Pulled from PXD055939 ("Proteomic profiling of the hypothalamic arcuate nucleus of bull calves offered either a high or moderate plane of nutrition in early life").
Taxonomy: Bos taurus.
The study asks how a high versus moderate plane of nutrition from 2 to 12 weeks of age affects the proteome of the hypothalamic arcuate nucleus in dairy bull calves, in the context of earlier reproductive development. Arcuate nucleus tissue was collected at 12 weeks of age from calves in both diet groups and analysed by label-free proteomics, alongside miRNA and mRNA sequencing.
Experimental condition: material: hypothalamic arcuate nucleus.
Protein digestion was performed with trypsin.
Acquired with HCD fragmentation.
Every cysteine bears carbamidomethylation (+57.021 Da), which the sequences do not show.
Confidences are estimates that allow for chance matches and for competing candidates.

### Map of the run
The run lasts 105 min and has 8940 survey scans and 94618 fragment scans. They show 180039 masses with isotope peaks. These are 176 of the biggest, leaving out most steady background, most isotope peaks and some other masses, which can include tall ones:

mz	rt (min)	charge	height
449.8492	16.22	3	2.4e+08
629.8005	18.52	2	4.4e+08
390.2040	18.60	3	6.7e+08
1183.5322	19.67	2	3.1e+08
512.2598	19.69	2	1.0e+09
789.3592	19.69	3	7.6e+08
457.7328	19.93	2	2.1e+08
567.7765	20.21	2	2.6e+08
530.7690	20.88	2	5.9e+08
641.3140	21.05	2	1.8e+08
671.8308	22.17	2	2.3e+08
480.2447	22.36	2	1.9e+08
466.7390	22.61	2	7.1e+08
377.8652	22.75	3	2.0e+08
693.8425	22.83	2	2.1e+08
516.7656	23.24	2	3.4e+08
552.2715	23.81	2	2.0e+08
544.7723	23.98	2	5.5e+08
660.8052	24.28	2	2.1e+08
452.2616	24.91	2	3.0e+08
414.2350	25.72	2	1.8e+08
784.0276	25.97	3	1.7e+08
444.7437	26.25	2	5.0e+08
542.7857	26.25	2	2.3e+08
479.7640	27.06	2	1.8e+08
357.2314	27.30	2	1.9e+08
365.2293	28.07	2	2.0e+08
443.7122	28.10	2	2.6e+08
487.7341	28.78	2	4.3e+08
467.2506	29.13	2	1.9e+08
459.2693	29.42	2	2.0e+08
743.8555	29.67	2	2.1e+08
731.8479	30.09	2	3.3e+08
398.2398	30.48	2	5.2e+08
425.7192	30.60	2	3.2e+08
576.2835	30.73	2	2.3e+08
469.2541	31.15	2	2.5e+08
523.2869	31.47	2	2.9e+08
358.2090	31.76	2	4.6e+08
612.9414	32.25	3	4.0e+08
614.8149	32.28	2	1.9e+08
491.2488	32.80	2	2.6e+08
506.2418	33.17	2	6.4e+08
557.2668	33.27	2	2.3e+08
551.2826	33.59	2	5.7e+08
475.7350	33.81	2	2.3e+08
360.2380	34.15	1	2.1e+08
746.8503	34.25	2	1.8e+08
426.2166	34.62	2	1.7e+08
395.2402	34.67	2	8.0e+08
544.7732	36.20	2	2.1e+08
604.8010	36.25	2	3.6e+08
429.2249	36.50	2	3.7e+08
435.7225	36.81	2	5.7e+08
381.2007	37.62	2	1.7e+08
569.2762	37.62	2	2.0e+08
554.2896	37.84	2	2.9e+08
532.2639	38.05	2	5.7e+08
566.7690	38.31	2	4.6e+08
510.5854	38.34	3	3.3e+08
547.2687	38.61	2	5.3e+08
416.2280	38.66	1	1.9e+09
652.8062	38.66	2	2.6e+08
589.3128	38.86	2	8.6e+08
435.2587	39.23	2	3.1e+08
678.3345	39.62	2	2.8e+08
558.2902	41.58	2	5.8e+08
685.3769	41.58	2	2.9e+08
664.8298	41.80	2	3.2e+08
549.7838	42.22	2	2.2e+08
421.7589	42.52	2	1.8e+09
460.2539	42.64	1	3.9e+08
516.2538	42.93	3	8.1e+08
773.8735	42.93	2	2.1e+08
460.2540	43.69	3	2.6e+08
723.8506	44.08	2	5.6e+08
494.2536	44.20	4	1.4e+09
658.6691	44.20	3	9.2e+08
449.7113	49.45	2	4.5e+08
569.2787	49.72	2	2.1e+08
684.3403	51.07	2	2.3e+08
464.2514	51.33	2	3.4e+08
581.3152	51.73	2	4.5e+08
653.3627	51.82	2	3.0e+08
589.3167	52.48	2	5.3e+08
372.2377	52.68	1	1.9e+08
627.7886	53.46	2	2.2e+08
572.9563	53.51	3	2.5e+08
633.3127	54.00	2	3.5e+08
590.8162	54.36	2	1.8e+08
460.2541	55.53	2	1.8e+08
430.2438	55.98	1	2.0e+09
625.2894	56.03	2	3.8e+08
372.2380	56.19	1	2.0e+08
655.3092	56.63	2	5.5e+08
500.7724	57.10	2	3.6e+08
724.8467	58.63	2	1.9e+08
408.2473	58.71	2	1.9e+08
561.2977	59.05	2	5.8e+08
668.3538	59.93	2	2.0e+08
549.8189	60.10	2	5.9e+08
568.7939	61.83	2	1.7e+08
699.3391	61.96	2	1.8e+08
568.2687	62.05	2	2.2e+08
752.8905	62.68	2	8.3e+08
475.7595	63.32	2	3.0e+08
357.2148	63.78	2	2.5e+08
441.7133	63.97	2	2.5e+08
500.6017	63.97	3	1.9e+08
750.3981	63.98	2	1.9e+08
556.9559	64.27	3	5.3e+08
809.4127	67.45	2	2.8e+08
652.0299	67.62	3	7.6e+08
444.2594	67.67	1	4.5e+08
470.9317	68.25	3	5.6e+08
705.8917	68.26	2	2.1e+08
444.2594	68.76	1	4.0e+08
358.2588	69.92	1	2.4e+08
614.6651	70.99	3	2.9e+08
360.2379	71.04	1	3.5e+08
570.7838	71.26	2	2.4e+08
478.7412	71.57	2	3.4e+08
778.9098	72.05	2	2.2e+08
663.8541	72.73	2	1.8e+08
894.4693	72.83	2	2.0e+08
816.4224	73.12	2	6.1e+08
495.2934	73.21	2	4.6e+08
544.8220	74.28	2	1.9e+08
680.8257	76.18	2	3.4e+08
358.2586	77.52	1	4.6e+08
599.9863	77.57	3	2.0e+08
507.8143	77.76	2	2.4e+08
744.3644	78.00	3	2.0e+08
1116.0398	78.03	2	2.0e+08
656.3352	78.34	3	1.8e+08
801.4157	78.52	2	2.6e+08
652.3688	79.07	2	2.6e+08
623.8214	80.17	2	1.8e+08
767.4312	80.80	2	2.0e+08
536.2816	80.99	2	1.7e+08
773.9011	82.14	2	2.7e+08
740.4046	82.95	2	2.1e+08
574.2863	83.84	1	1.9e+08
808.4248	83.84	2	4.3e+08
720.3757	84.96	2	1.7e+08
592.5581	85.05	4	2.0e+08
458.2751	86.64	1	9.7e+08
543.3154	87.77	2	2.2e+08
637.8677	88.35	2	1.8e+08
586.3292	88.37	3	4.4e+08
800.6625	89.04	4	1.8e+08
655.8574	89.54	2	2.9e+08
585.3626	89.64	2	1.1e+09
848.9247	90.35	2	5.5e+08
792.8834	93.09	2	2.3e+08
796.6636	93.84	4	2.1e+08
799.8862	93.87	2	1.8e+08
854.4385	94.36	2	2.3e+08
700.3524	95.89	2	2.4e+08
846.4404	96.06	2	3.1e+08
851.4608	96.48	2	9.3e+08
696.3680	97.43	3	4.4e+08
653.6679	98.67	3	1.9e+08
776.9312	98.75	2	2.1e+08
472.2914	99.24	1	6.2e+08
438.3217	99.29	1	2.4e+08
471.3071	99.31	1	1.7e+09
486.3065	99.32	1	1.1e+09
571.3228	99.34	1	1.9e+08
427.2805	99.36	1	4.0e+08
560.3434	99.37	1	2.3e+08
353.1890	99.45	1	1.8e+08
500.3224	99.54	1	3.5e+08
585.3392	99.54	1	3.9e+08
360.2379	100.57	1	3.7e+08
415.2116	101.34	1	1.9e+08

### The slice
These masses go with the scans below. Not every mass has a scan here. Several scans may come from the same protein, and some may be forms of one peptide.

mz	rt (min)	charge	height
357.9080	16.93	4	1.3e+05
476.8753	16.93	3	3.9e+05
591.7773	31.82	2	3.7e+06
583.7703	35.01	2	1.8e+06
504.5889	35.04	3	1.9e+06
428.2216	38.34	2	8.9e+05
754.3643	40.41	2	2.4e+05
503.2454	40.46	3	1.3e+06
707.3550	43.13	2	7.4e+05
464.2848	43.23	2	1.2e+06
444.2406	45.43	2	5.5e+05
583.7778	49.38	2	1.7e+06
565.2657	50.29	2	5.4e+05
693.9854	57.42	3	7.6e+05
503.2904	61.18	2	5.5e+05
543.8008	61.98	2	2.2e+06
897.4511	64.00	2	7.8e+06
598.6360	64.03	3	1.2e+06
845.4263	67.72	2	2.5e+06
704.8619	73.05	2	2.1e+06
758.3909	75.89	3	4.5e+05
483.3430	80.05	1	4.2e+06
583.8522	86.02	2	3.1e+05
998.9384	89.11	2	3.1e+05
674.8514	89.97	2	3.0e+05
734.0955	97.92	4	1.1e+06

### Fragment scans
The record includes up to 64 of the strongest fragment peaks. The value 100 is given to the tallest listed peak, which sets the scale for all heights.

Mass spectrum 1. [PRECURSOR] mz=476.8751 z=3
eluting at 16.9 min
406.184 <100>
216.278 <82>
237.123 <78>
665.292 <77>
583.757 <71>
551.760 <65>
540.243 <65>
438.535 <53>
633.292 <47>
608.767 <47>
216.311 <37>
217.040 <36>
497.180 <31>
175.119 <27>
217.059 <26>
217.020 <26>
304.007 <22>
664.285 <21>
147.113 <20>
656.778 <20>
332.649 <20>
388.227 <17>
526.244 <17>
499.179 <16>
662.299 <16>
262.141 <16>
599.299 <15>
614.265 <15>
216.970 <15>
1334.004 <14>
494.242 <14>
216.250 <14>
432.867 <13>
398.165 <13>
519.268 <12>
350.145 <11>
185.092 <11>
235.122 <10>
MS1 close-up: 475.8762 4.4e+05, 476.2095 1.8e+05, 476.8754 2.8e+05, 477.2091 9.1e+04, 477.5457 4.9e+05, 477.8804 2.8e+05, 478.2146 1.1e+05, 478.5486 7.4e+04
First choice: DPHCRDEMAAAR [0.90]
Annotated peaks:
| m/z | ion |
|---|---|
| 175.119 | y1+ |
| 388.227 | y4+ |
| 519.268 | y5+ |
| 540.243 | y9++ |
| 608.767 | y10++ |
| 406.184 | y10+++ |
| 438.535 | y11+++ |
| 350.145 | b3+ |
| 185.092 | a2+ |

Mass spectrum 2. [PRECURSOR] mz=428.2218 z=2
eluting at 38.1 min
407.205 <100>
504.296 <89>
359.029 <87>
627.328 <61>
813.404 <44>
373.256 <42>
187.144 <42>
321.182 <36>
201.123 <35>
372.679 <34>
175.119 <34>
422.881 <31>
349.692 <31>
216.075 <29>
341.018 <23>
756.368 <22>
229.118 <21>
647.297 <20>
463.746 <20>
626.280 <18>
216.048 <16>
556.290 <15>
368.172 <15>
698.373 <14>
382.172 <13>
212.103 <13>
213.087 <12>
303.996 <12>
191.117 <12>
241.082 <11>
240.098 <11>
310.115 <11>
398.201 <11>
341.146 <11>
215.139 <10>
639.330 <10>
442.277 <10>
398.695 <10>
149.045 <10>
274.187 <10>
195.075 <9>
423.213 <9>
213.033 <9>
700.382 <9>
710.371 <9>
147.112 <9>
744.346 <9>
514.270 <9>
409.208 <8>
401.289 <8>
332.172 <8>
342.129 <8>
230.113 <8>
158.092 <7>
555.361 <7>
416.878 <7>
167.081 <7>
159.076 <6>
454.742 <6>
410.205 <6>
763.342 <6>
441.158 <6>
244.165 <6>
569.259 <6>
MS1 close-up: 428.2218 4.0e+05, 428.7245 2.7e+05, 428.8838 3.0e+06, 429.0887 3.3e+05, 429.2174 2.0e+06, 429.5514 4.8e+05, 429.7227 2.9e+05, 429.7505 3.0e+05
First choice: VEAAYFR [0.60]
Annotated peaks:
| m/z | ion |
|---|---|
| 175.119 | y1+ |
| 556.290 | y4+ |
| 627.328 | y5+ |
| 756.368 | y6+ |
| 229.118 | b2+ |
| 158.092 | y1-NH3+ |
| 201.123 | a2+ |

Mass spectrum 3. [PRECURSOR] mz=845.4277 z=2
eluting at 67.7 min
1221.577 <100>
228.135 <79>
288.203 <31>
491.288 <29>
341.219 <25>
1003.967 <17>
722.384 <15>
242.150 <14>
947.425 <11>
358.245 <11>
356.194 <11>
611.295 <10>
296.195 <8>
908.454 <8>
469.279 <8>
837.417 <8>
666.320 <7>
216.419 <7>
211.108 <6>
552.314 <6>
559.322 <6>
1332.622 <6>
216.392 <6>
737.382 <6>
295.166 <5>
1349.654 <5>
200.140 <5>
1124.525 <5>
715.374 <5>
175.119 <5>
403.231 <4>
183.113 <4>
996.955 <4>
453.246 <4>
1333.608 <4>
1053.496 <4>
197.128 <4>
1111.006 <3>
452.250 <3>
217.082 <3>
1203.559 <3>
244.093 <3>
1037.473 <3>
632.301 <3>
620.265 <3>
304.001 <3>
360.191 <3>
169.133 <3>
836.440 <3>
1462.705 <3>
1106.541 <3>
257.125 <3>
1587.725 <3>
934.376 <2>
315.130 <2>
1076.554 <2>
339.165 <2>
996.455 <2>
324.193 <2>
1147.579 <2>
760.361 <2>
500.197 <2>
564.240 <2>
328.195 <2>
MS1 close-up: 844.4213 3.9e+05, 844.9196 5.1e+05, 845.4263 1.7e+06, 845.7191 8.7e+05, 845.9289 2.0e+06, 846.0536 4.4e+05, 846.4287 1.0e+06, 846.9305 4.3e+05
First choice: LNIQPSEADYGVDIR [0.99]
Annotated peaks:
| m/z | ion |
|---|---|
| 175.119 | y1+ |
| 288.203 | y2+ |
| 403.231 | y3+ |
| 559.322 | y5+ |
| 722.384 | y6+ |
| 837.417 | y7+ |
| 908.454 | y8+ |
| 1124.525 | y10+ |
| 1221.577 | y11+ |
| 611.295 | y11++ |
| 228.135 | b2+ |
| 341.219 | b3+ |
| 469.279 | b4+ |
| 1203.559 | y11-H2O+ |
| 1332.622 | y12-NH3+ |
| 666.320 | y12-H2O++ |
| 211.108 | b2-NH3+ |
| 324.193 | b3-NH3+ |
| 452.250 | b4-NH3+ |
| 200.140 | a2+ |
| 217.082 | internal SE |
| 242.150 | internal IQ |
| 356.194 | internal NIQ |
| 453.246 | internal NIQP |
| 500.197 | internal PSEAD |

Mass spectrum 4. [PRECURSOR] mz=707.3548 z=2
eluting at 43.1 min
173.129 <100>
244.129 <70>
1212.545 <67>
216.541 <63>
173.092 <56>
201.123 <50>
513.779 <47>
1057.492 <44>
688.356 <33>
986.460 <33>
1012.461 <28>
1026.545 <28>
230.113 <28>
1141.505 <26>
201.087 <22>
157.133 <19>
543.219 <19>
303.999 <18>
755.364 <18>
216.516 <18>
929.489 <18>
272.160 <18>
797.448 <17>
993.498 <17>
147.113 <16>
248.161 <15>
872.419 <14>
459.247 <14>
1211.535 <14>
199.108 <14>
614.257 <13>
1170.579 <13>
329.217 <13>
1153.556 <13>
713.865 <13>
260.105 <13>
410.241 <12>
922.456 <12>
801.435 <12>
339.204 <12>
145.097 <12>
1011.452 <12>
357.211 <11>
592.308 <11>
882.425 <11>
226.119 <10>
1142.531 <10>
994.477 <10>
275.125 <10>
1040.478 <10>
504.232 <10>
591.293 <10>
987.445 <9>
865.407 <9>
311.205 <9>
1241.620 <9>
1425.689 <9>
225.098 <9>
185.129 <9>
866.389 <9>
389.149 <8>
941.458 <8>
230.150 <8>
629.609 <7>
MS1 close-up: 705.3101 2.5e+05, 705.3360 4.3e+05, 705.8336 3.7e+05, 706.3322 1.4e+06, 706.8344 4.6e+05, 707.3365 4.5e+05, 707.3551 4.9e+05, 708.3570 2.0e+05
First choice: TAAIANSM[Oxidation]NYLTK [0.99]
Annotated peaks:
| m/z | ion |
|---|---|
| 147.113 | y1+ |
| 248.161 | y2+ |
| 872.419 | y7+ |
| 986.460 | y8+ |
| 1057.492 | y9+ |
| 1170.579 | y10+ |
| 1241.620 | y11+ |
| 173.092 | b2+ |
| 244.129 | b3+ |
| 357.211 | b4+ |
| 230.150 | y2-H2O+ |
| 993.498 | y9-CH4SO+ |
| 1040.478 | y9-NH3+ |
| 1153.556 | y10-NH3+ |
| 226.119 | b3-H2O+ |
| 339.204 | b4-H2O+ |
| 410.241 | b5-H2O+ |
| 145.097 | a2+ |
| 329.217 | a4+ |

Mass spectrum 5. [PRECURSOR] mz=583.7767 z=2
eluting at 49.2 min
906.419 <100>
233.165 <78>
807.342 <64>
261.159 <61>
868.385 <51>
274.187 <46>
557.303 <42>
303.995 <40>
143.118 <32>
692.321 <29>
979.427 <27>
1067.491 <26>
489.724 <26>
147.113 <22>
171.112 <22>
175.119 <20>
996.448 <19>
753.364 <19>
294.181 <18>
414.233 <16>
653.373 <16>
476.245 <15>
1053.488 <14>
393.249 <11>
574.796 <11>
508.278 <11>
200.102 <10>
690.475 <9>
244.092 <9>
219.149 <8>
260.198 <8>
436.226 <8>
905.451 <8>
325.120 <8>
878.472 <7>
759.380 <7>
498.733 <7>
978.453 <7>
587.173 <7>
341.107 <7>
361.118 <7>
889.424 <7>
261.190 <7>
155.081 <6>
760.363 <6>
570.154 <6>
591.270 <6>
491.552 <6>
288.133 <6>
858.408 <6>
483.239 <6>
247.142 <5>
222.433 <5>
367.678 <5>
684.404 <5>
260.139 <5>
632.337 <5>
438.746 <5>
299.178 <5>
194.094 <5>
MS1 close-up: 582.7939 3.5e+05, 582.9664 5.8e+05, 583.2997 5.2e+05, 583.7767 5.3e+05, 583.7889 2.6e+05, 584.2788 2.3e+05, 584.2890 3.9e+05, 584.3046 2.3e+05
First choice: VAQDNMDVFK [0.99]
Annotated peaks:
| m/z | ion |
|---|---|
| 147.113 | y1+ |
| 294.181 | y2+ |
| 393.249 | y3+ |
| 508.278 | y4+ |
| 753.364 | y6+ |
| 868.385 | y7+ |
| 996.448 | y8+ |
| 498.733 | y8++ |
| 1067.491 | y9+ |
| 171.112 | b2+ |
| 978.453 | y8-H2O+ |
| 979.427 | y8-NH3+ |
| 489.724 | y8-H2O++ |
| 143.118 | a2+ |
| 361.118 | internal DNM |
Probable co-eluting peptide: LFVDTDSDVR/2 at m/z 583.79, with y1+ 175.119, b2+ 261.159, y2+ 274.187, y4+ 476.245, y5+ 591.270, y6+ 692.321, y8+ 906.419, y9+ 1053.488

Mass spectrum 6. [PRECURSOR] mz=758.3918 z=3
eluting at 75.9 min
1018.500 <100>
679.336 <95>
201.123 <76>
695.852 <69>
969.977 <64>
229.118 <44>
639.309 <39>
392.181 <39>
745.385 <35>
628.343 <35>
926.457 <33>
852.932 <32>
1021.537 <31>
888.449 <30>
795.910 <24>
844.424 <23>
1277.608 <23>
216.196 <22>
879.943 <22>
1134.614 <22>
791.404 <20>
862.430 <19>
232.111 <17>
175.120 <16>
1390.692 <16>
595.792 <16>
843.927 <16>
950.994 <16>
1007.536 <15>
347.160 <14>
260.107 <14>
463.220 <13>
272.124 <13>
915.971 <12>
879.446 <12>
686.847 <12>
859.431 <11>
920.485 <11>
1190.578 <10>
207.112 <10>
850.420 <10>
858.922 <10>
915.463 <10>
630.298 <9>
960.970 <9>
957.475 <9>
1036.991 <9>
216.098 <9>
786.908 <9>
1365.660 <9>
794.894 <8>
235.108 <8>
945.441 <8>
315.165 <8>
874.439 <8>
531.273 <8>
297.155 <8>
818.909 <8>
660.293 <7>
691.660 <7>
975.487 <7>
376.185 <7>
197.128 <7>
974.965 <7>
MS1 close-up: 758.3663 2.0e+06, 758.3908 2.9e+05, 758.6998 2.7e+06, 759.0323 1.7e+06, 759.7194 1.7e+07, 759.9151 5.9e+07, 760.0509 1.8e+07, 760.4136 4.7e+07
First choice: CVIALQEGDVDTLDRTAGAIR [0.90]
Annotated peaks:
| m/z | ion |
|---|---|
| 175.120 | y1+ |
| 794.894 | y15++ |
| 858.922 | y16++ |
| 915.463 | y17++ |
| 950.994 | y18++ |
| 1007.536 | y19++ |
| 260.107 | b2+ |
| 850.420 | y16-NH3++ |
| 232.111 | a2+ |
| 859.431 | y16++ M+1 |
| 915.971 | y17++ M+1 |

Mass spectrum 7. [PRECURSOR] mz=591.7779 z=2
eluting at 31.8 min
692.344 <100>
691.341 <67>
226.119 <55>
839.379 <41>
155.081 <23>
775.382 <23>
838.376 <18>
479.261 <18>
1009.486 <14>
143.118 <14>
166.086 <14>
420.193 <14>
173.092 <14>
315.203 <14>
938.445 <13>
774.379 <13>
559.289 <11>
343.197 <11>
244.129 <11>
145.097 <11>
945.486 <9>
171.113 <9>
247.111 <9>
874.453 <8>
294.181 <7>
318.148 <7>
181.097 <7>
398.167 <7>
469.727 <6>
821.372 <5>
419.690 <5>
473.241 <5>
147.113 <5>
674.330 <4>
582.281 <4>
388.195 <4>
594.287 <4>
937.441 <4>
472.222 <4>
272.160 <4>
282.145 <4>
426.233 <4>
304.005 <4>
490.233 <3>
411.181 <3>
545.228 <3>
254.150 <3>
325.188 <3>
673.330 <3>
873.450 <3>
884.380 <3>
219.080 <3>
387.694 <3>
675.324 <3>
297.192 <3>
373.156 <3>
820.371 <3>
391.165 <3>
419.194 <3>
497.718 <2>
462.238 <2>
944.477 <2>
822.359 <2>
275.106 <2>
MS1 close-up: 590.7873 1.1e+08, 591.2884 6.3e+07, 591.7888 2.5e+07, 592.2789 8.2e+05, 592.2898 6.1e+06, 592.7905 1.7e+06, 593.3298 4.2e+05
Relative to scan 5, this peptide measures about 16.00 Da heavier. Recurring here: that scan's b2+, y1+ and y2+. Shifted by that mass: scan 5's y7+ to 884.380.
First choice: VAQDNM[Oxidation]DVFK [0.90]
Annotated peaks:
| m/z | ion |
|---|---|
| 147.113 | y1+ |
| 294.181 | y2+ |
| 884.380 | y7+ |
| 171.113 | b2+ |
| 497.718 | y8-H2O++ |
| 282.145 | b3-NH3+ |
| 143.118 | a2+ |
Probable co-eluting peptide: ATAVM[Oxidation]PDGQFK/2 at m/z 590.79, with b2+ 173.092, b3+ 244.129, b4+ 343.197, y4+ 479.261, b5+ 490.233, y5+ 594.287, y6+ 691.341, y7+ 838.376, y8+ 937.441

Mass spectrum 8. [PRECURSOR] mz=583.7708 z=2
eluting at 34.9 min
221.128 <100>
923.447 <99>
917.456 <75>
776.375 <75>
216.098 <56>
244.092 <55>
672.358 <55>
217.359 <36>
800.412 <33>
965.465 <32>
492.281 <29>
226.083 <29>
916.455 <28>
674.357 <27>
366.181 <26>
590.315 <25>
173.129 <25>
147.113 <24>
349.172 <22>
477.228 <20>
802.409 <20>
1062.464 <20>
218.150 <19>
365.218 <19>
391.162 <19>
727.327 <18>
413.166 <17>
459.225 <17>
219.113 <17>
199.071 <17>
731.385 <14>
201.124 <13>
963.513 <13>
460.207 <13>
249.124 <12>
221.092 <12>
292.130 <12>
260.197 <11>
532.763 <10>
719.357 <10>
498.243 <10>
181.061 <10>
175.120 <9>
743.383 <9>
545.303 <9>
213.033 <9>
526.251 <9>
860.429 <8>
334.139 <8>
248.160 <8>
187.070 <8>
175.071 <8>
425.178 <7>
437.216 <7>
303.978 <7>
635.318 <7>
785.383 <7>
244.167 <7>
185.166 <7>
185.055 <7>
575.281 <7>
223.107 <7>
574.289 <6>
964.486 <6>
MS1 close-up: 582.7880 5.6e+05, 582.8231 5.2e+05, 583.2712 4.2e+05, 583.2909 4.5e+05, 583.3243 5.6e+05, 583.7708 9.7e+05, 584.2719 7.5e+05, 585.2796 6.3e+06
First choice: NEFGEIQSDK [0.99]
Annotated peaks:
| m/z | ion |
|---|---|
| 147.113 | y1+ |
| 349.172 | y3+ |
| 477.228 | y4+ |
| 590.315 | y5+ |
| 719.357 | y6+ |
| 776.375 | y7+ |
| 923.447 | y8+ |
| 244.092 | b2+ |
| 391.162 | b3+ |
| 460.207 | y4-NH3+ |
| 226.083 | b2-H2O+ |
| 216.098 | a2+ |
| 334.139 | internal EFG |

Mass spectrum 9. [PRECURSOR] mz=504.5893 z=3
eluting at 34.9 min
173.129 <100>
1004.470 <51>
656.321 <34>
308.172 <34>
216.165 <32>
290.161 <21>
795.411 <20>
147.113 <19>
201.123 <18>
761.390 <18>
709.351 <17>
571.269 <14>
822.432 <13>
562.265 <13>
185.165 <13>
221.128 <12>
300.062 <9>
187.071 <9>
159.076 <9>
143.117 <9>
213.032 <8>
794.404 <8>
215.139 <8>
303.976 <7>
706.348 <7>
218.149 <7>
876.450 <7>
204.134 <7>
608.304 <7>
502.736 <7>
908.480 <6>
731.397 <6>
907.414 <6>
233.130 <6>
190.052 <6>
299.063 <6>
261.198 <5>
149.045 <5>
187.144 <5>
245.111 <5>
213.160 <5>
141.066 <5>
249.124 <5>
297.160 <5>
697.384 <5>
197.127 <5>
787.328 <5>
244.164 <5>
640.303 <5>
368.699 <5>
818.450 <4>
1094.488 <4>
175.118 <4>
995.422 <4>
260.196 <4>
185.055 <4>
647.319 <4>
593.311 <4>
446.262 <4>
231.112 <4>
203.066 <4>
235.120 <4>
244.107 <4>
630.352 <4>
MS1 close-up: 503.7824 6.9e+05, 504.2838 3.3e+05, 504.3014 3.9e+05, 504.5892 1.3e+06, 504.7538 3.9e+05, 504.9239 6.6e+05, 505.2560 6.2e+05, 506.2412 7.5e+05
First choice: TVGIHPTCAEEVAK [0.99]
Annotated peaks:
| m/z | ion |
|---|---|
| 147.113 | y1+ |
| 218.149 | y2+ |
| 446.262 | y4+ |
| 907.414 | y8+ |
| 1004.470 | y9+ |
| 502.736 | y9++ |
| 571.269 | y10++ |
| 656.321 | y12++ |
| 201.123 | b2+ |
| 562.265 | y10-H2O++ |
| 647.319 | y12-H2O++ |
| 173.129 | a2+ |
| 308.172 | internal GIH |

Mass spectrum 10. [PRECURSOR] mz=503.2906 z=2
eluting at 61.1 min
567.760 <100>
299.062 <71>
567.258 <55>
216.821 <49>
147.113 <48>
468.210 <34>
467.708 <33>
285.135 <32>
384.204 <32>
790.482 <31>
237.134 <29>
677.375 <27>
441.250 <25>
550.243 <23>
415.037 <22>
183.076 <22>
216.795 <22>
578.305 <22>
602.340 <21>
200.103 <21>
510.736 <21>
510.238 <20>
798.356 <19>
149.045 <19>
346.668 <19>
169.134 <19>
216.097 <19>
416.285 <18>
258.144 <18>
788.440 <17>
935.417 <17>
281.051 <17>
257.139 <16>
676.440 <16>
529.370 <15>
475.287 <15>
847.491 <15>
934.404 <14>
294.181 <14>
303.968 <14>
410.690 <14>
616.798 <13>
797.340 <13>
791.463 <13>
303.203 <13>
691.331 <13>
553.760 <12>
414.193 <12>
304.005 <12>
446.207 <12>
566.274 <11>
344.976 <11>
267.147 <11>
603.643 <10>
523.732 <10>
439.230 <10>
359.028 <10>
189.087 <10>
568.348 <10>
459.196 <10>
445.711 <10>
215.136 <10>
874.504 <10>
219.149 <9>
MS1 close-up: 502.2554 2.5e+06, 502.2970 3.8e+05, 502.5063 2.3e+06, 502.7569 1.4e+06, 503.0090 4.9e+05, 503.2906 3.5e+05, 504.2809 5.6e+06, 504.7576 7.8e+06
First choice: TNNFIIGVK [0.90]
Annotated peaks:
| m/z | ion |
|---|---|
| 147.113 | y1+ |
| 303.203 | y3+ |
| 416.285 | y4+ |
| 529.370 | y5+ |
| 676.440 | y6+ |
| 790.482 | y7+ |
| 216.097 | b2+ |
| 459.196 | b4-H2O+ |

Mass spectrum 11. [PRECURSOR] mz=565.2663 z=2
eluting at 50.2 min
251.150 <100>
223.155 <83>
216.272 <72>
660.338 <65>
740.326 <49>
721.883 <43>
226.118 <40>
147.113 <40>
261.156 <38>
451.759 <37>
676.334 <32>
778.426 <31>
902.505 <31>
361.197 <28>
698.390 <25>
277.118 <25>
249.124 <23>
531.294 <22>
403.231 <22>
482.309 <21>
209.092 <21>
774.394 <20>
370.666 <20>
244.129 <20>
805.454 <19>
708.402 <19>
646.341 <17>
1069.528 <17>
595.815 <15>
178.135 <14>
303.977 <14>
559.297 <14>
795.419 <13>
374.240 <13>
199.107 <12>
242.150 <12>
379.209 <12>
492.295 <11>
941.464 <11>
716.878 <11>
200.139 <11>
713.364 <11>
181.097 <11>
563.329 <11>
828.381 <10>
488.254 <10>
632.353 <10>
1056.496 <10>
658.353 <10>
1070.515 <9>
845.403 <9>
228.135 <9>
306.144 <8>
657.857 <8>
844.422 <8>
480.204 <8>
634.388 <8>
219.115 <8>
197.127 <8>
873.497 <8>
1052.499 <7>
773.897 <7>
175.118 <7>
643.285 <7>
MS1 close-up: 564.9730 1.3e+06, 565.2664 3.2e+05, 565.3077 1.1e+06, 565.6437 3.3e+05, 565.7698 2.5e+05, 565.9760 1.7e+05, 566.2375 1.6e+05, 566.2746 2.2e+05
First choice: EFIPYM[Oxidation]ADK [0.90]
Annotated peaks:
| m/z | ion |
|---|---|
| 147.113 | y1+ |
| 480.204 | y4+ |
| 643.285 | y5+ |
| 740.326 | y6+ |
| 370.666 | y6++ |
| 277.118 | b2+ |
| 244.129 | y2-H2O+ |
| 676.334 | y6-CH4SO+ |
| 249.124 | a2+ |

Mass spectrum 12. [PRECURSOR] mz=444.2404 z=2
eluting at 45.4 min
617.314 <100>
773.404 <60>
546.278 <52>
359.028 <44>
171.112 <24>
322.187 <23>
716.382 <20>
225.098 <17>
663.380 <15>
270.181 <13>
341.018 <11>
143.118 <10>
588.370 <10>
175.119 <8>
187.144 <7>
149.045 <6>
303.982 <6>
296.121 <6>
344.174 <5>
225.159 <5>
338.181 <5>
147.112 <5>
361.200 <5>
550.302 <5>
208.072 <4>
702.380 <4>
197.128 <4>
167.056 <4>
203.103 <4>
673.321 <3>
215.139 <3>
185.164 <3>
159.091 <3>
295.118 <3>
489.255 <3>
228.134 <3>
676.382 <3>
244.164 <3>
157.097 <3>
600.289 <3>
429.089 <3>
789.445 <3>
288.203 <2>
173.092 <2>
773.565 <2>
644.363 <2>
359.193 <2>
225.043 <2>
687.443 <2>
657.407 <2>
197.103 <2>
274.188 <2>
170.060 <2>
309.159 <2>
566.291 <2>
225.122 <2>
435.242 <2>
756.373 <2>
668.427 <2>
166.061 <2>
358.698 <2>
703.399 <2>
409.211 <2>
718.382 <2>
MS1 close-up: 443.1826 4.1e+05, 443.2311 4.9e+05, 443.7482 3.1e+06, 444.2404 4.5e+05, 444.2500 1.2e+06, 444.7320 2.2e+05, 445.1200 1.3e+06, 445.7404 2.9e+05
First choice: SHLIDFR [0.90]
Annotated peaks:
| m/z | ion |
|---|---|
| 175.119 | y1+ |
| 322.187 | y2+ |
| 550.302 | y4+ |
| 663.380 | y5+ |
| 225.098 | b2+ |
| 338.181 | b3+ |
| 566.291 | b5+ |
| 197.103 | a2+ |

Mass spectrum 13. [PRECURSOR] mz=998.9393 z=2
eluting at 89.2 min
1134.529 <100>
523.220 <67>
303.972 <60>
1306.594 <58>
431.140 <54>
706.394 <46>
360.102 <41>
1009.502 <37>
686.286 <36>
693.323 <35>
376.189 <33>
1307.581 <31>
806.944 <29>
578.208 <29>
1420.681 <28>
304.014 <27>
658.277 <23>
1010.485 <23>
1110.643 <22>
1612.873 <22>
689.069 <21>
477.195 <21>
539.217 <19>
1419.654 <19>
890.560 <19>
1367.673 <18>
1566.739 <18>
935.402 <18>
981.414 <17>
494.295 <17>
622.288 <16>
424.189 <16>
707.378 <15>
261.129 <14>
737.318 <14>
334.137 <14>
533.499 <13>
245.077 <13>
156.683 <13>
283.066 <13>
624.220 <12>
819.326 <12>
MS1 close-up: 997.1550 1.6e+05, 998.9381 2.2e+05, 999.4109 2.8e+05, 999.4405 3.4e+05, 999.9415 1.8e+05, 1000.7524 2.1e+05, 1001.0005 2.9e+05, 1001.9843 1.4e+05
First choice: DEDAFLGDPDTDPDSFLK [0.90]
Annotated peaks:
| m/z | ion |
|---|---|
| 494.295 | y4+ |
| 1134.529 | y10+ |
| 1306.594 | y12+ |
| 1419.654 | y13+ |
| 1566.739 | y14+ |
| 245.077 | b2+ |
| 360.102 | b3+ |
| 431.140 | b4+ |
| 578.208 | b5+ |
| 334.137 | internal DAF |

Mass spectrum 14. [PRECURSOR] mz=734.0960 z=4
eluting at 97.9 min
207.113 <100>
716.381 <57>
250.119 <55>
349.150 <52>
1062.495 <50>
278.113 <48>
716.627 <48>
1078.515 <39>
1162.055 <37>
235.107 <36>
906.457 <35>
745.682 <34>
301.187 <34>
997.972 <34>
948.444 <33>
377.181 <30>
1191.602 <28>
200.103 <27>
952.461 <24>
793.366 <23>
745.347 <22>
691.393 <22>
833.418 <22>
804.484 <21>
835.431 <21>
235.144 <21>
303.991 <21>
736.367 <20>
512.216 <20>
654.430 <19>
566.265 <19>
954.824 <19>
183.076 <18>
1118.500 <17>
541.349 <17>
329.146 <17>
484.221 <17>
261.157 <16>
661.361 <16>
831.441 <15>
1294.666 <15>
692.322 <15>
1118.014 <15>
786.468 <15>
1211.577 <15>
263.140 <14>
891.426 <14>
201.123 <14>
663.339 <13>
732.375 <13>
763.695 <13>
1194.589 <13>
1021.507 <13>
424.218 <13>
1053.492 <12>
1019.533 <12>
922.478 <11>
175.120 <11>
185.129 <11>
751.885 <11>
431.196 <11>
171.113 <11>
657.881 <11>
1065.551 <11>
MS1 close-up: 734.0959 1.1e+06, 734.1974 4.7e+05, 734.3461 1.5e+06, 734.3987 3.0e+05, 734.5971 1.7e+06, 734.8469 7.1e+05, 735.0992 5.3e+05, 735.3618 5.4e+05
First choice: AYNYVAQEVDDYHAFQILTHMYNK [0.99]
Annotated peaks:
| m/z | ion |
|---|---|
| 261.157 | y2+ |
| 424.218 | y3+ |
| 692.322 | y5+ |
| 793.366 | y6+ |
| 906.457 | y7+ |
| 1019.533 | y8+ |
| 1294.666 | y10+ |
| 751.885 | y12++ |
| 833.418 | y13++ |
| 948.444 | y15++ |
| 997.972 | y16++ |
| 1062.495 | y17++ |
| 1162.055 | y19++ |
| 1211.577 | y20++ |
| 235.107 | b2+ |
| 349.150 | b3+ |
| 512.216 | b4+ |
| 1053.492 | y17-H2O++ |
| 1118.014 | y18-NH3++ |
| 207.113 | a2+ |
| 484.221 | a4+ |
| 329.146 | internal AQE |
| 377.181 | internal NYV |

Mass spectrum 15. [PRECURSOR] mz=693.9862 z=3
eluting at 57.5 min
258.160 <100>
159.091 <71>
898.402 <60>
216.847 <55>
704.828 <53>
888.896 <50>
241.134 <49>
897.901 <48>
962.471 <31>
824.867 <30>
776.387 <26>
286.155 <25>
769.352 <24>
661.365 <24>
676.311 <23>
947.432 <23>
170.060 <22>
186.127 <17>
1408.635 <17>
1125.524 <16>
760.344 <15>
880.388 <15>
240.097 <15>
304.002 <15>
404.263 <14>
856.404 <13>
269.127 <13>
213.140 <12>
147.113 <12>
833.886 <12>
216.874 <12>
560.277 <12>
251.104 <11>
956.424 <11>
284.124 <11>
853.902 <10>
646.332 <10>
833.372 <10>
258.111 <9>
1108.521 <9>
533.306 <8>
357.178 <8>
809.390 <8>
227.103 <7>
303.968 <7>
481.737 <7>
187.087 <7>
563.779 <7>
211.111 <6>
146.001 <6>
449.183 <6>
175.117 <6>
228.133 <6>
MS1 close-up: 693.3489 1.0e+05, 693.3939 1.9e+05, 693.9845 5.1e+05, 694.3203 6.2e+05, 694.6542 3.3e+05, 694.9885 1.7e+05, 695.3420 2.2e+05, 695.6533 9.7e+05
First choice: WVEQEGPEYWDQETRK [0.99]
Annotated peaks:
| m/z | ion |
|---|---|
| 147.113 | y1+ |
| 404.263 | y3+ |
| 533.306 | y4+ |
| 661.365 | y5+ |
| 776.387 | y6+ |
| 962.471 | y7+ |
| 481.737 | y7++ |
| 1125.524 | y8+ |
| 676.311 | y10++ |
| 1408.635 | y11+ |
| 704.828 | y11++ |
| 769.352 | y12++ |
| 833.372 | y13++ |
| 897.901 | y14++ |
| 947.432 | y15++ |
| 286.155 | b2+ |
| 1108.521 | y8-NH3+ |
| 760.344 | y12-H2O++ |
| 824.867 | y13-NH3++ |
| 888.896 | y14-H2O++ |
| 258.160 | a2+ |
| 227.103 | internal PE |
| 240.097 | internal EQ-H2O |
| 258.111 | internal EQ |
| 284.124 | internal EGP |
| 357.178 | internal VEQ |
| 159.091 | imm W |
| 898.402 | y14++ M+1 |

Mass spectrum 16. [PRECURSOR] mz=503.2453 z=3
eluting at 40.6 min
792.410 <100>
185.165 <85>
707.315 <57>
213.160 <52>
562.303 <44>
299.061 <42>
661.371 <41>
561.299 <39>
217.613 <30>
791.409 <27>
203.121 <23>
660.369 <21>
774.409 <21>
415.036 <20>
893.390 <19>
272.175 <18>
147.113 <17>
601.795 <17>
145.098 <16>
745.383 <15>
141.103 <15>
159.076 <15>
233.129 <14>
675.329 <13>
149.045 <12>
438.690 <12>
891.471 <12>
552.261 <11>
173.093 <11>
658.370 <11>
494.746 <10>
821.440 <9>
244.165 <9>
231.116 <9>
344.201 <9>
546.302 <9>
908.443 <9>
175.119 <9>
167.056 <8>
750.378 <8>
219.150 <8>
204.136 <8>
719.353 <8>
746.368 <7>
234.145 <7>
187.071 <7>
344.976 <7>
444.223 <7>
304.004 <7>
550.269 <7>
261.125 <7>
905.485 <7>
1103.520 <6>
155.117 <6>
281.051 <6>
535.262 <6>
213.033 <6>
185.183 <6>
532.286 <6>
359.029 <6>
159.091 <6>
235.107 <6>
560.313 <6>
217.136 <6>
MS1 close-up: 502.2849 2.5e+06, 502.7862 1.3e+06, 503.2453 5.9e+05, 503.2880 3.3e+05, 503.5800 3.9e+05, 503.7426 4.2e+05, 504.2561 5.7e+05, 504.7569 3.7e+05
First choice: ASFVDTHTVCGVSK [0.90]
Annotated peaks:
| m/z | ion |
|---|---|
| 147.113 | y1+ |
| 234.145 | y2+ |
| 550.269 | y5+ |
| 750.378 | y7+ |
| 444.223 | y8++ |
| 494.746 | y9++ |
| 1103.520 | y10+ |
| 552.261 | y10++ |
| 601.795 | y11++ |
| 675.329 | y12++ |
| 159.076 | b2+ |
Probable co-eluting peptide: VIMVGSGGVGK/2 at m/z 502.28, with y2+ 204.136, b2+ 213.160, b3+ 344.201, y7+ 561.299, y8+ 660.369, y9+ 791.409

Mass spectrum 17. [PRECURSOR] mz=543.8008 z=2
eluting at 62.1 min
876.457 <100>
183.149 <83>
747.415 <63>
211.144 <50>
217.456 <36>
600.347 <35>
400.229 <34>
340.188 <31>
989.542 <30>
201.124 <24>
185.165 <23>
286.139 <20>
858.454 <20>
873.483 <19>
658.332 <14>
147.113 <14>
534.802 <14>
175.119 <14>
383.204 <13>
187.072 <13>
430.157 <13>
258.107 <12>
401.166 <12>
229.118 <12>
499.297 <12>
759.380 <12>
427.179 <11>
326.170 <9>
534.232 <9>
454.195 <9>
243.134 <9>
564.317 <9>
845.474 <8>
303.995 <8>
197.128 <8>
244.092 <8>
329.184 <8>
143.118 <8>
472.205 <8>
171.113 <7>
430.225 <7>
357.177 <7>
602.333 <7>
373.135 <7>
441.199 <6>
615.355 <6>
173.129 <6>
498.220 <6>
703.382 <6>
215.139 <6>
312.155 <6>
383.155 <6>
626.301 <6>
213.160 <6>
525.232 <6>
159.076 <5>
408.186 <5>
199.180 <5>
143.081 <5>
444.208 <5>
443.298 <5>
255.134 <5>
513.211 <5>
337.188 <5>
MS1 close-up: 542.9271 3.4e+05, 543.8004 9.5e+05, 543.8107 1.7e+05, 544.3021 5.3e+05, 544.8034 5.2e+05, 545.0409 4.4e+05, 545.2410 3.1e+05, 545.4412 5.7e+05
First choice: PLEFTVPQR [0.99]
Annotated peaks:
| m/z | ion |
|---|---|
| 175.119 | y1+ |
| 400.229 | y3+ |
| 499.297 | y4+ |
| 600.347 | y5+ |
| 747.415 | y6+ |
| 876.457 | y7+ |
| 989.542 | y8+ |
| 211.144 | b2+ |
| 340.188 | b3+ |
| 383.204 | y3-NH3+ |
| 858.454 | y7-H2O+ |
| 183.149 | a2+ |
| 173.129 | internal TV-CO |
| 197.128 | internal VP |
| 201.124 | internal TV |
| 215.139 | internal LE-CO |
| 243.134 | internal LE |

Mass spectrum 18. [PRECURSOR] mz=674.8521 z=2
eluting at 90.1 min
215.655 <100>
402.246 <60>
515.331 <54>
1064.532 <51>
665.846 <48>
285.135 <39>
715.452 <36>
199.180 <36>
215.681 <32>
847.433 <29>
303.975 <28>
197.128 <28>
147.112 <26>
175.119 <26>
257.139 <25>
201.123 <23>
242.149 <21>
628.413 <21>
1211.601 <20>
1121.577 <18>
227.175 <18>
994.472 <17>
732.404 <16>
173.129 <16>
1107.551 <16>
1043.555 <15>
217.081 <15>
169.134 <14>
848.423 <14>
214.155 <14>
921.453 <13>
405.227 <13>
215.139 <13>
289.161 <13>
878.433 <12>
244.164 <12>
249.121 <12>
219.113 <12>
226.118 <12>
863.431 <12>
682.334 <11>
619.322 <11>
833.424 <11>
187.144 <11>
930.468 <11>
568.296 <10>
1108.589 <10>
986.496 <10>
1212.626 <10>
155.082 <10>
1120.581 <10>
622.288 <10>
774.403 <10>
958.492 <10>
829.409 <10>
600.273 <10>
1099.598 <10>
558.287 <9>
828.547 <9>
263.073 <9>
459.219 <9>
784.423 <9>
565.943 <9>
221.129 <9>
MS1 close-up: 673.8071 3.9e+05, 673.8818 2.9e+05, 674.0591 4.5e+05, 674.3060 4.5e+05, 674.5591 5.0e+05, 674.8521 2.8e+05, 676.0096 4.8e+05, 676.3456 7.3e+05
First choice: QLLM[Oxidation]DLDVVMR [0.99]
Annotated peaks:
| m/z | ion |
|---|---|
| 175.119 | y1+ |
| 405.227 | y3+ |
| 619.322 | y5+ |
| 732.404 | y6+ |
| 847.433 | y7+ |
| 994.472 | y8+ |
| 1107.551 | y9+ |
| 242.149 | b2+ |
| 930.468 | y8-CH4SO+ |
| 1043.555 | y9-CH4SO+ |
| 600.273 | b5-NH3+ |
| 214.155 | a2+ |
| 665.846 | precursor-H2O++ |

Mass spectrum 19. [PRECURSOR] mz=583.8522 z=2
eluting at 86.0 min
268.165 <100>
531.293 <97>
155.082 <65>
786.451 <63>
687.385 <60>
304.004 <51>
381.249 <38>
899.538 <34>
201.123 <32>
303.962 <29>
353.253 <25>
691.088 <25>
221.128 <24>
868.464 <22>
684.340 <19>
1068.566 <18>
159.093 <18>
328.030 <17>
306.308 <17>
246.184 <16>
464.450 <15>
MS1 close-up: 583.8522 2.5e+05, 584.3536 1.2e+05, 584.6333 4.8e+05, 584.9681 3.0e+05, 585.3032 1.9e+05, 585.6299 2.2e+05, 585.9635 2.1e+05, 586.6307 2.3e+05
First choice: PGLLVGVPGMVK [0.99]
Annotated peaks:
| m/z | ion |
|---|---|
| 246.184 | y2+ |
| 531.293 | y5+ |
| 687.385 | y7+ |
| 786.451 | y8+ |
| 899.538 | y9+ |
| 155.082 | b2+ |
| 268.165 | b3+ |
| 381.249 | b4+ |
| 353.253 | a4+ |

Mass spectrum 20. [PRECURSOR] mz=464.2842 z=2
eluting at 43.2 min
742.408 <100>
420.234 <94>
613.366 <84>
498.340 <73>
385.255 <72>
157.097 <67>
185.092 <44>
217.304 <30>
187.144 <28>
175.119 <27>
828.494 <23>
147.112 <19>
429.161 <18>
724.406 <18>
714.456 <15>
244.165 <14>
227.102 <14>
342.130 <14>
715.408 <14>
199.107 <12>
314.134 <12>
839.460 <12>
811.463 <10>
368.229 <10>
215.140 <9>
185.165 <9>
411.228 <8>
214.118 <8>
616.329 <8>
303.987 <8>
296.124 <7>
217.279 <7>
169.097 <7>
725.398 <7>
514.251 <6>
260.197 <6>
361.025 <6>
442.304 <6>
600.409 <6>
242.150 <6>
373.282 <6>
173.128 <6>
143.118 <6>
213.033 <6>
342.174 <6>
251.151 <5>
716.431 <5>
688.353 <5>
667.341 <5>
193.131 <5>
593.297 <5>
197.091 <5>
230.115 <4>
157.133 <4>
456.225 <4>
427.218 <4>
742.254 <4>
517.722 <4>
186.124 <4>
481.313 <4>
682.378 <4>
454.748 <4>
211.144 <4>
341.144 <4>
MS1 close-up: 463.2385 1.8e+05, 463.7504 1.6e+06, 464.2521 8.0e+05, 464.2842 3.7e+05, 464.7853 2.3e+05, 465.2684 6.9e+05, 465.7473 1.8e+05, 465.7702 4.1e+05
First choice: VNNNLLIK [0.90]
Annotated peaks:
| m/z | ion |
|---|---|
| 147.112 | y1+ |
| 260.197 | y2+ |
| 373.282 | y3+ |
| 600.409 | y5+ |
| 714.456 | y6+ |
| 828.494 | y7+ |
| 214.118 | b2+ |
| 811.463 | y7-NH3+ |
| 197.091 | b2-NH3+ |
| 186.124 | a2+ |
Probable co-eluting peptide: SPEDLPLR/2 at m/z 463.75, with y1+ 175.119, b2+ 185.092, b3+ 314.134, y3+ 385.255, b4+ 429.161, y4+ 498.340, y5+ 613.366, y6+ 742.408, y7+ 839.460

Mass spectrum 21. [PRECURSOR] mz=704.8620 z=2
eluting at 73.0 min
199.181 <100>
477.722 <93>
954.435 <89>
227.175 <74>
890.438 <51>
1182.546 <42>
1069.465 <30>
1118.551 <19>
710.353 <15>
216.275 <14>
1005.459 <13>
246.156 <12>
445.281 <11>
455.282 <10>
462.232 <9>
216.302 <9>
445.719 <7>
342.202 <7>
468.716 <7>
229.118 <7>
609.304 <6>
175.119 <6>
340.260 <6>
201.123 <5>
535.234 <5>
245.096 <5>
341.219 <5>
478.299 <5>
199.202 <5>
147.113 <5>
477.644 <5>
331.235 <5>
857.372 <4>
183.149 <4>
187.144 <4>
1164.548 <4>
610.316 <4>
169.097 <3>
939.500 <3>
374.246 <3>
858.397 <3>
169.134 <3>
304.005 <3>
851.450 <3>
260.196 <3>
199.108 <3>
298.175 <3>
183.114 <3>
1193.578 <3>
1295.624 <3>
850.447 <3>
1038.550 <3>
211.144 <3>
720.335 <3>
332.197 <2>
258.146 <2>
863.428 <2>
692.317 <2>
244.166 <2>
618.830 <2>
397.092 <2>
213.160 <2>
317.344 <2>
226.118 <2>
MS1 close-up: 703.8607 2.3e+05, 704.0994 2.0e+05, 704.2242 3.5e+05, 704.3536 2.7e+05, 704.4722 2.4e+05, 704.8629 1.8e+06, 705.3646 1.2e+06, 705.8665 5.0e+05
First choice: IILDPM[Oxidation]TFSEAR [0.99]
Annotated peaks:
| m/z | ion |
|---|---|
| 175.119 | y1+ |
| 246.156 | y2+ |
| 462.232 | y4+ |
| 609.304 | y5+ |
| 710.353 | y6+ |
| 954.435 | y8+ |
| 477.722 | y8++ |
| 1069.465 | y9+ |
| 535.234 | y9++ |
| 1182.546 | y10+ |
| 1295.624 | y11+ |
| 227.175 | b2+ |
| 340.260 | b3+ |
| 455.282 | b4+ |
| 890.438 | y8-CH4SO+ |
| 445.719 | y8-CH4SO++ |
| 468.716 | y8-H2O++ |
| 1005.459 | y9-CH4SO+ |
| 1118.551 | y10-CH4SO+ |
| 1164.548 | y10-H2O+ |
| 199.181 | a2+ |
| 201.123 | internal LD-CO |
| 229.118 | internal LD |
| 245.096 | internal PM[Oxidation] |
| 342.202 | internal ILD |

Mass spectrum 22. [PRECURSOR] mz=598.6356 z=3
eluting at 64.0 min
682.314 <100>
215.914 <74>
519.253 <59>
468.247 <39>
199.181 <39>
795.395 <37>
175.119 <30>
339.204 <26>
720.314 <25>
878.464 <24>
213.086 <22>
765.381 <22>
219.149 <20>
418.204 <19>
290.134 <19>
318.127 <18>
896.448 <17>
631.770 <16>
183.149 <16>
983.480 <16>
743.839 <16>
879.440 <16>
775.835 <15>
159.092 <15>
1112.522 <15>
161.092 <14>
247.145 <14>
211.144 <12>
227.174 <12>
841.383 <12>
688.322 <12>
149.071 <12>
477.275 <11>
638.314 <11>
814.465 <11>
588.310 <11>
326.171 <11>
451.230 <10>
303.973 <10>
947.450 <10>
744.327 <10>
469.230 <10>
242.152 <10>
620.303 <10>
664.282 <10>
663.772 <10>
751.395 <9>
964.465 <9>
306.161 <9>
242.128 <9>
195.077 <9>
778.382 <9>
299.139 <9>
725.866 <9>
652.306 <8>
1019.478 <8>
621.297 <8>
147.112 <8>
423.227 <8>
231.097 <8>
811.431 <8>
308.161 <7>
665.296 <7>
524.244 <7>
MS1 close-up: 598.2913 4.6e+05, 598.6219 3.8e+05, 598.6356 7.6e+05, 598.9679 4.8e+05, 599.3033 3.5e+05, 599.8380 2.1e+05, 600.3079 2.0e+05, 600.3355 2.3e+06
First choice: ETIPLQESTLYTQDR [0.99]
Annotated peaks:
| m/z | ion |
|---|---|
| 175.119 | y1+ |
| 418.204 | y3+ |
| 519.253 | y4+ |
| 682.314 | y5+ |
| 795.395 | y6+ |
| 896.448 | y7+ |
| 983.480 | y8+ |
| 1112.522 | y9+ |
| 725.866 | y12++ |
| 231.097 | b2+ |
| 213.086 | b2-H2O+ |
| 326.171 | b3-H2O+ |
| 423.227 | b4-H2O+ |
| 339.204 | internal PLQ |
| 468.247 | internal PLQE |

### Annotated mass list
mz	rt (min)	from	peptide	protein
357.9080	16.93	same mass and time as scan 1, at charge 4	DPHCRDEMAAAR	CTNNA2
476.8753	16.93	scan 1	DPHCRDEMAAAR	CTNNA2
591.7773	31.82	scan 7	VAQDNM[Oxidation]DVFK	CTNNA2
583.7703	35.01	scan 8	NEFGEIQSDK	TGM2
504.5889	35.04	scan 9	TVGIHPTCAEEVAK	TXNRD2
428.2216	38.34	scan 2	VEAAYFR (uncertain)	GGT7, if the peptide is right
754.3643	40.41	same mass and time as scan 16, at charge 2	ASFVDTHTVCGVSK	TXNRD2
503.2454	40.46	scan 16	ASFVDTHTVCGVSK	TXNRD2
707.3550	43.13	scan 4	TAAIANSM[Oxidation]NYLTK	UGGT1
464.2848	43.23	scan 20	VNNNLLIK	SMG8
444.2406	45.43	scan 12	SHLIDFR	GGT7
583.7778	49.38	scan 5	VAQDNMDVFK	CTNNA2
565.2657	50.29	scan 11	EFIPYM[Oxidation]ADK	UGGT1
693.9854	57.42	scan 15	WVEQEGPEYWDQETRK	MHC class I lymphocyte antigen mRNA, 3' end (Q30304)
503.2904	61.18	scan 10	TNNFIIGVK	GGT7
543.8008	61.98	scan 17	PLEFTVPQR	TXNRD2
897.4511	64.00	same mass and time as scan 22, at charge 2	ETIPLQESTLYTQDR	PPT1
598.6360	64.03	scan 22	ETIPLQESTLYTQDR	PPT1
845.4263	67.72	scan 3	LNIQPSEADYGVDIR	UGGT1
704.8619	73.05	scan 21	IILDPM[Oxidation]TFSEAR	CTNNA2
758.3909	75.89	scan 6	CVIALQEGDVDTLDRTAGAIR	CTNNA2
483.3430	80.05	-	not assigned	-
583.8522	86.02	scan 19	PGLLVGVPGMVK	GGT7
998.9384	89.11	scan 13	DEDAFLGDPDTDPDSFLK	GGT7
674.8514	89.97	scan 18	QLLM[Oxidation]DLDVVMR	MAP2K4
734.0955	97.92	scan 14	AYNYVAQEVDDYHAFQILTHMYNK	UGGT1

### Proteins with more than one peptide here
- Scans 1, 5, 6, 7 and 21: 4 peptides of Catenin alpha-2 (CTNNA2, G3N2U8). These scans cover residues 199-210, 287-298, 477-486 and 524-544 of its 992 residues.
- Scans 3, 4, 11 and 14: 4 peptides of UDP-glucose ceramide glucosyltransferase-like 1 (UGGT1, A0AAA9TE87). These scans cover residues 440-454, 554-577, 732-744 and 1312-1320 of its 1567 residues.
- Scans 9, 16 and 17: 3 peptides of Thioredoxin reductase 2, mitochondrial (TXNRD2, Q9N2I8). These scans cover residues 146-159, 420-428 and 480-493 of its 511 residues.
- Scans 10, 12, 13 and 19: 4 peptides of Glutathione hydrolase 7 (GGT7, Q0V8L2). These scans cover residues 46-63, 200-206, 226-237 and 641-649 of its 662 residues. Scan 2 may belong here too.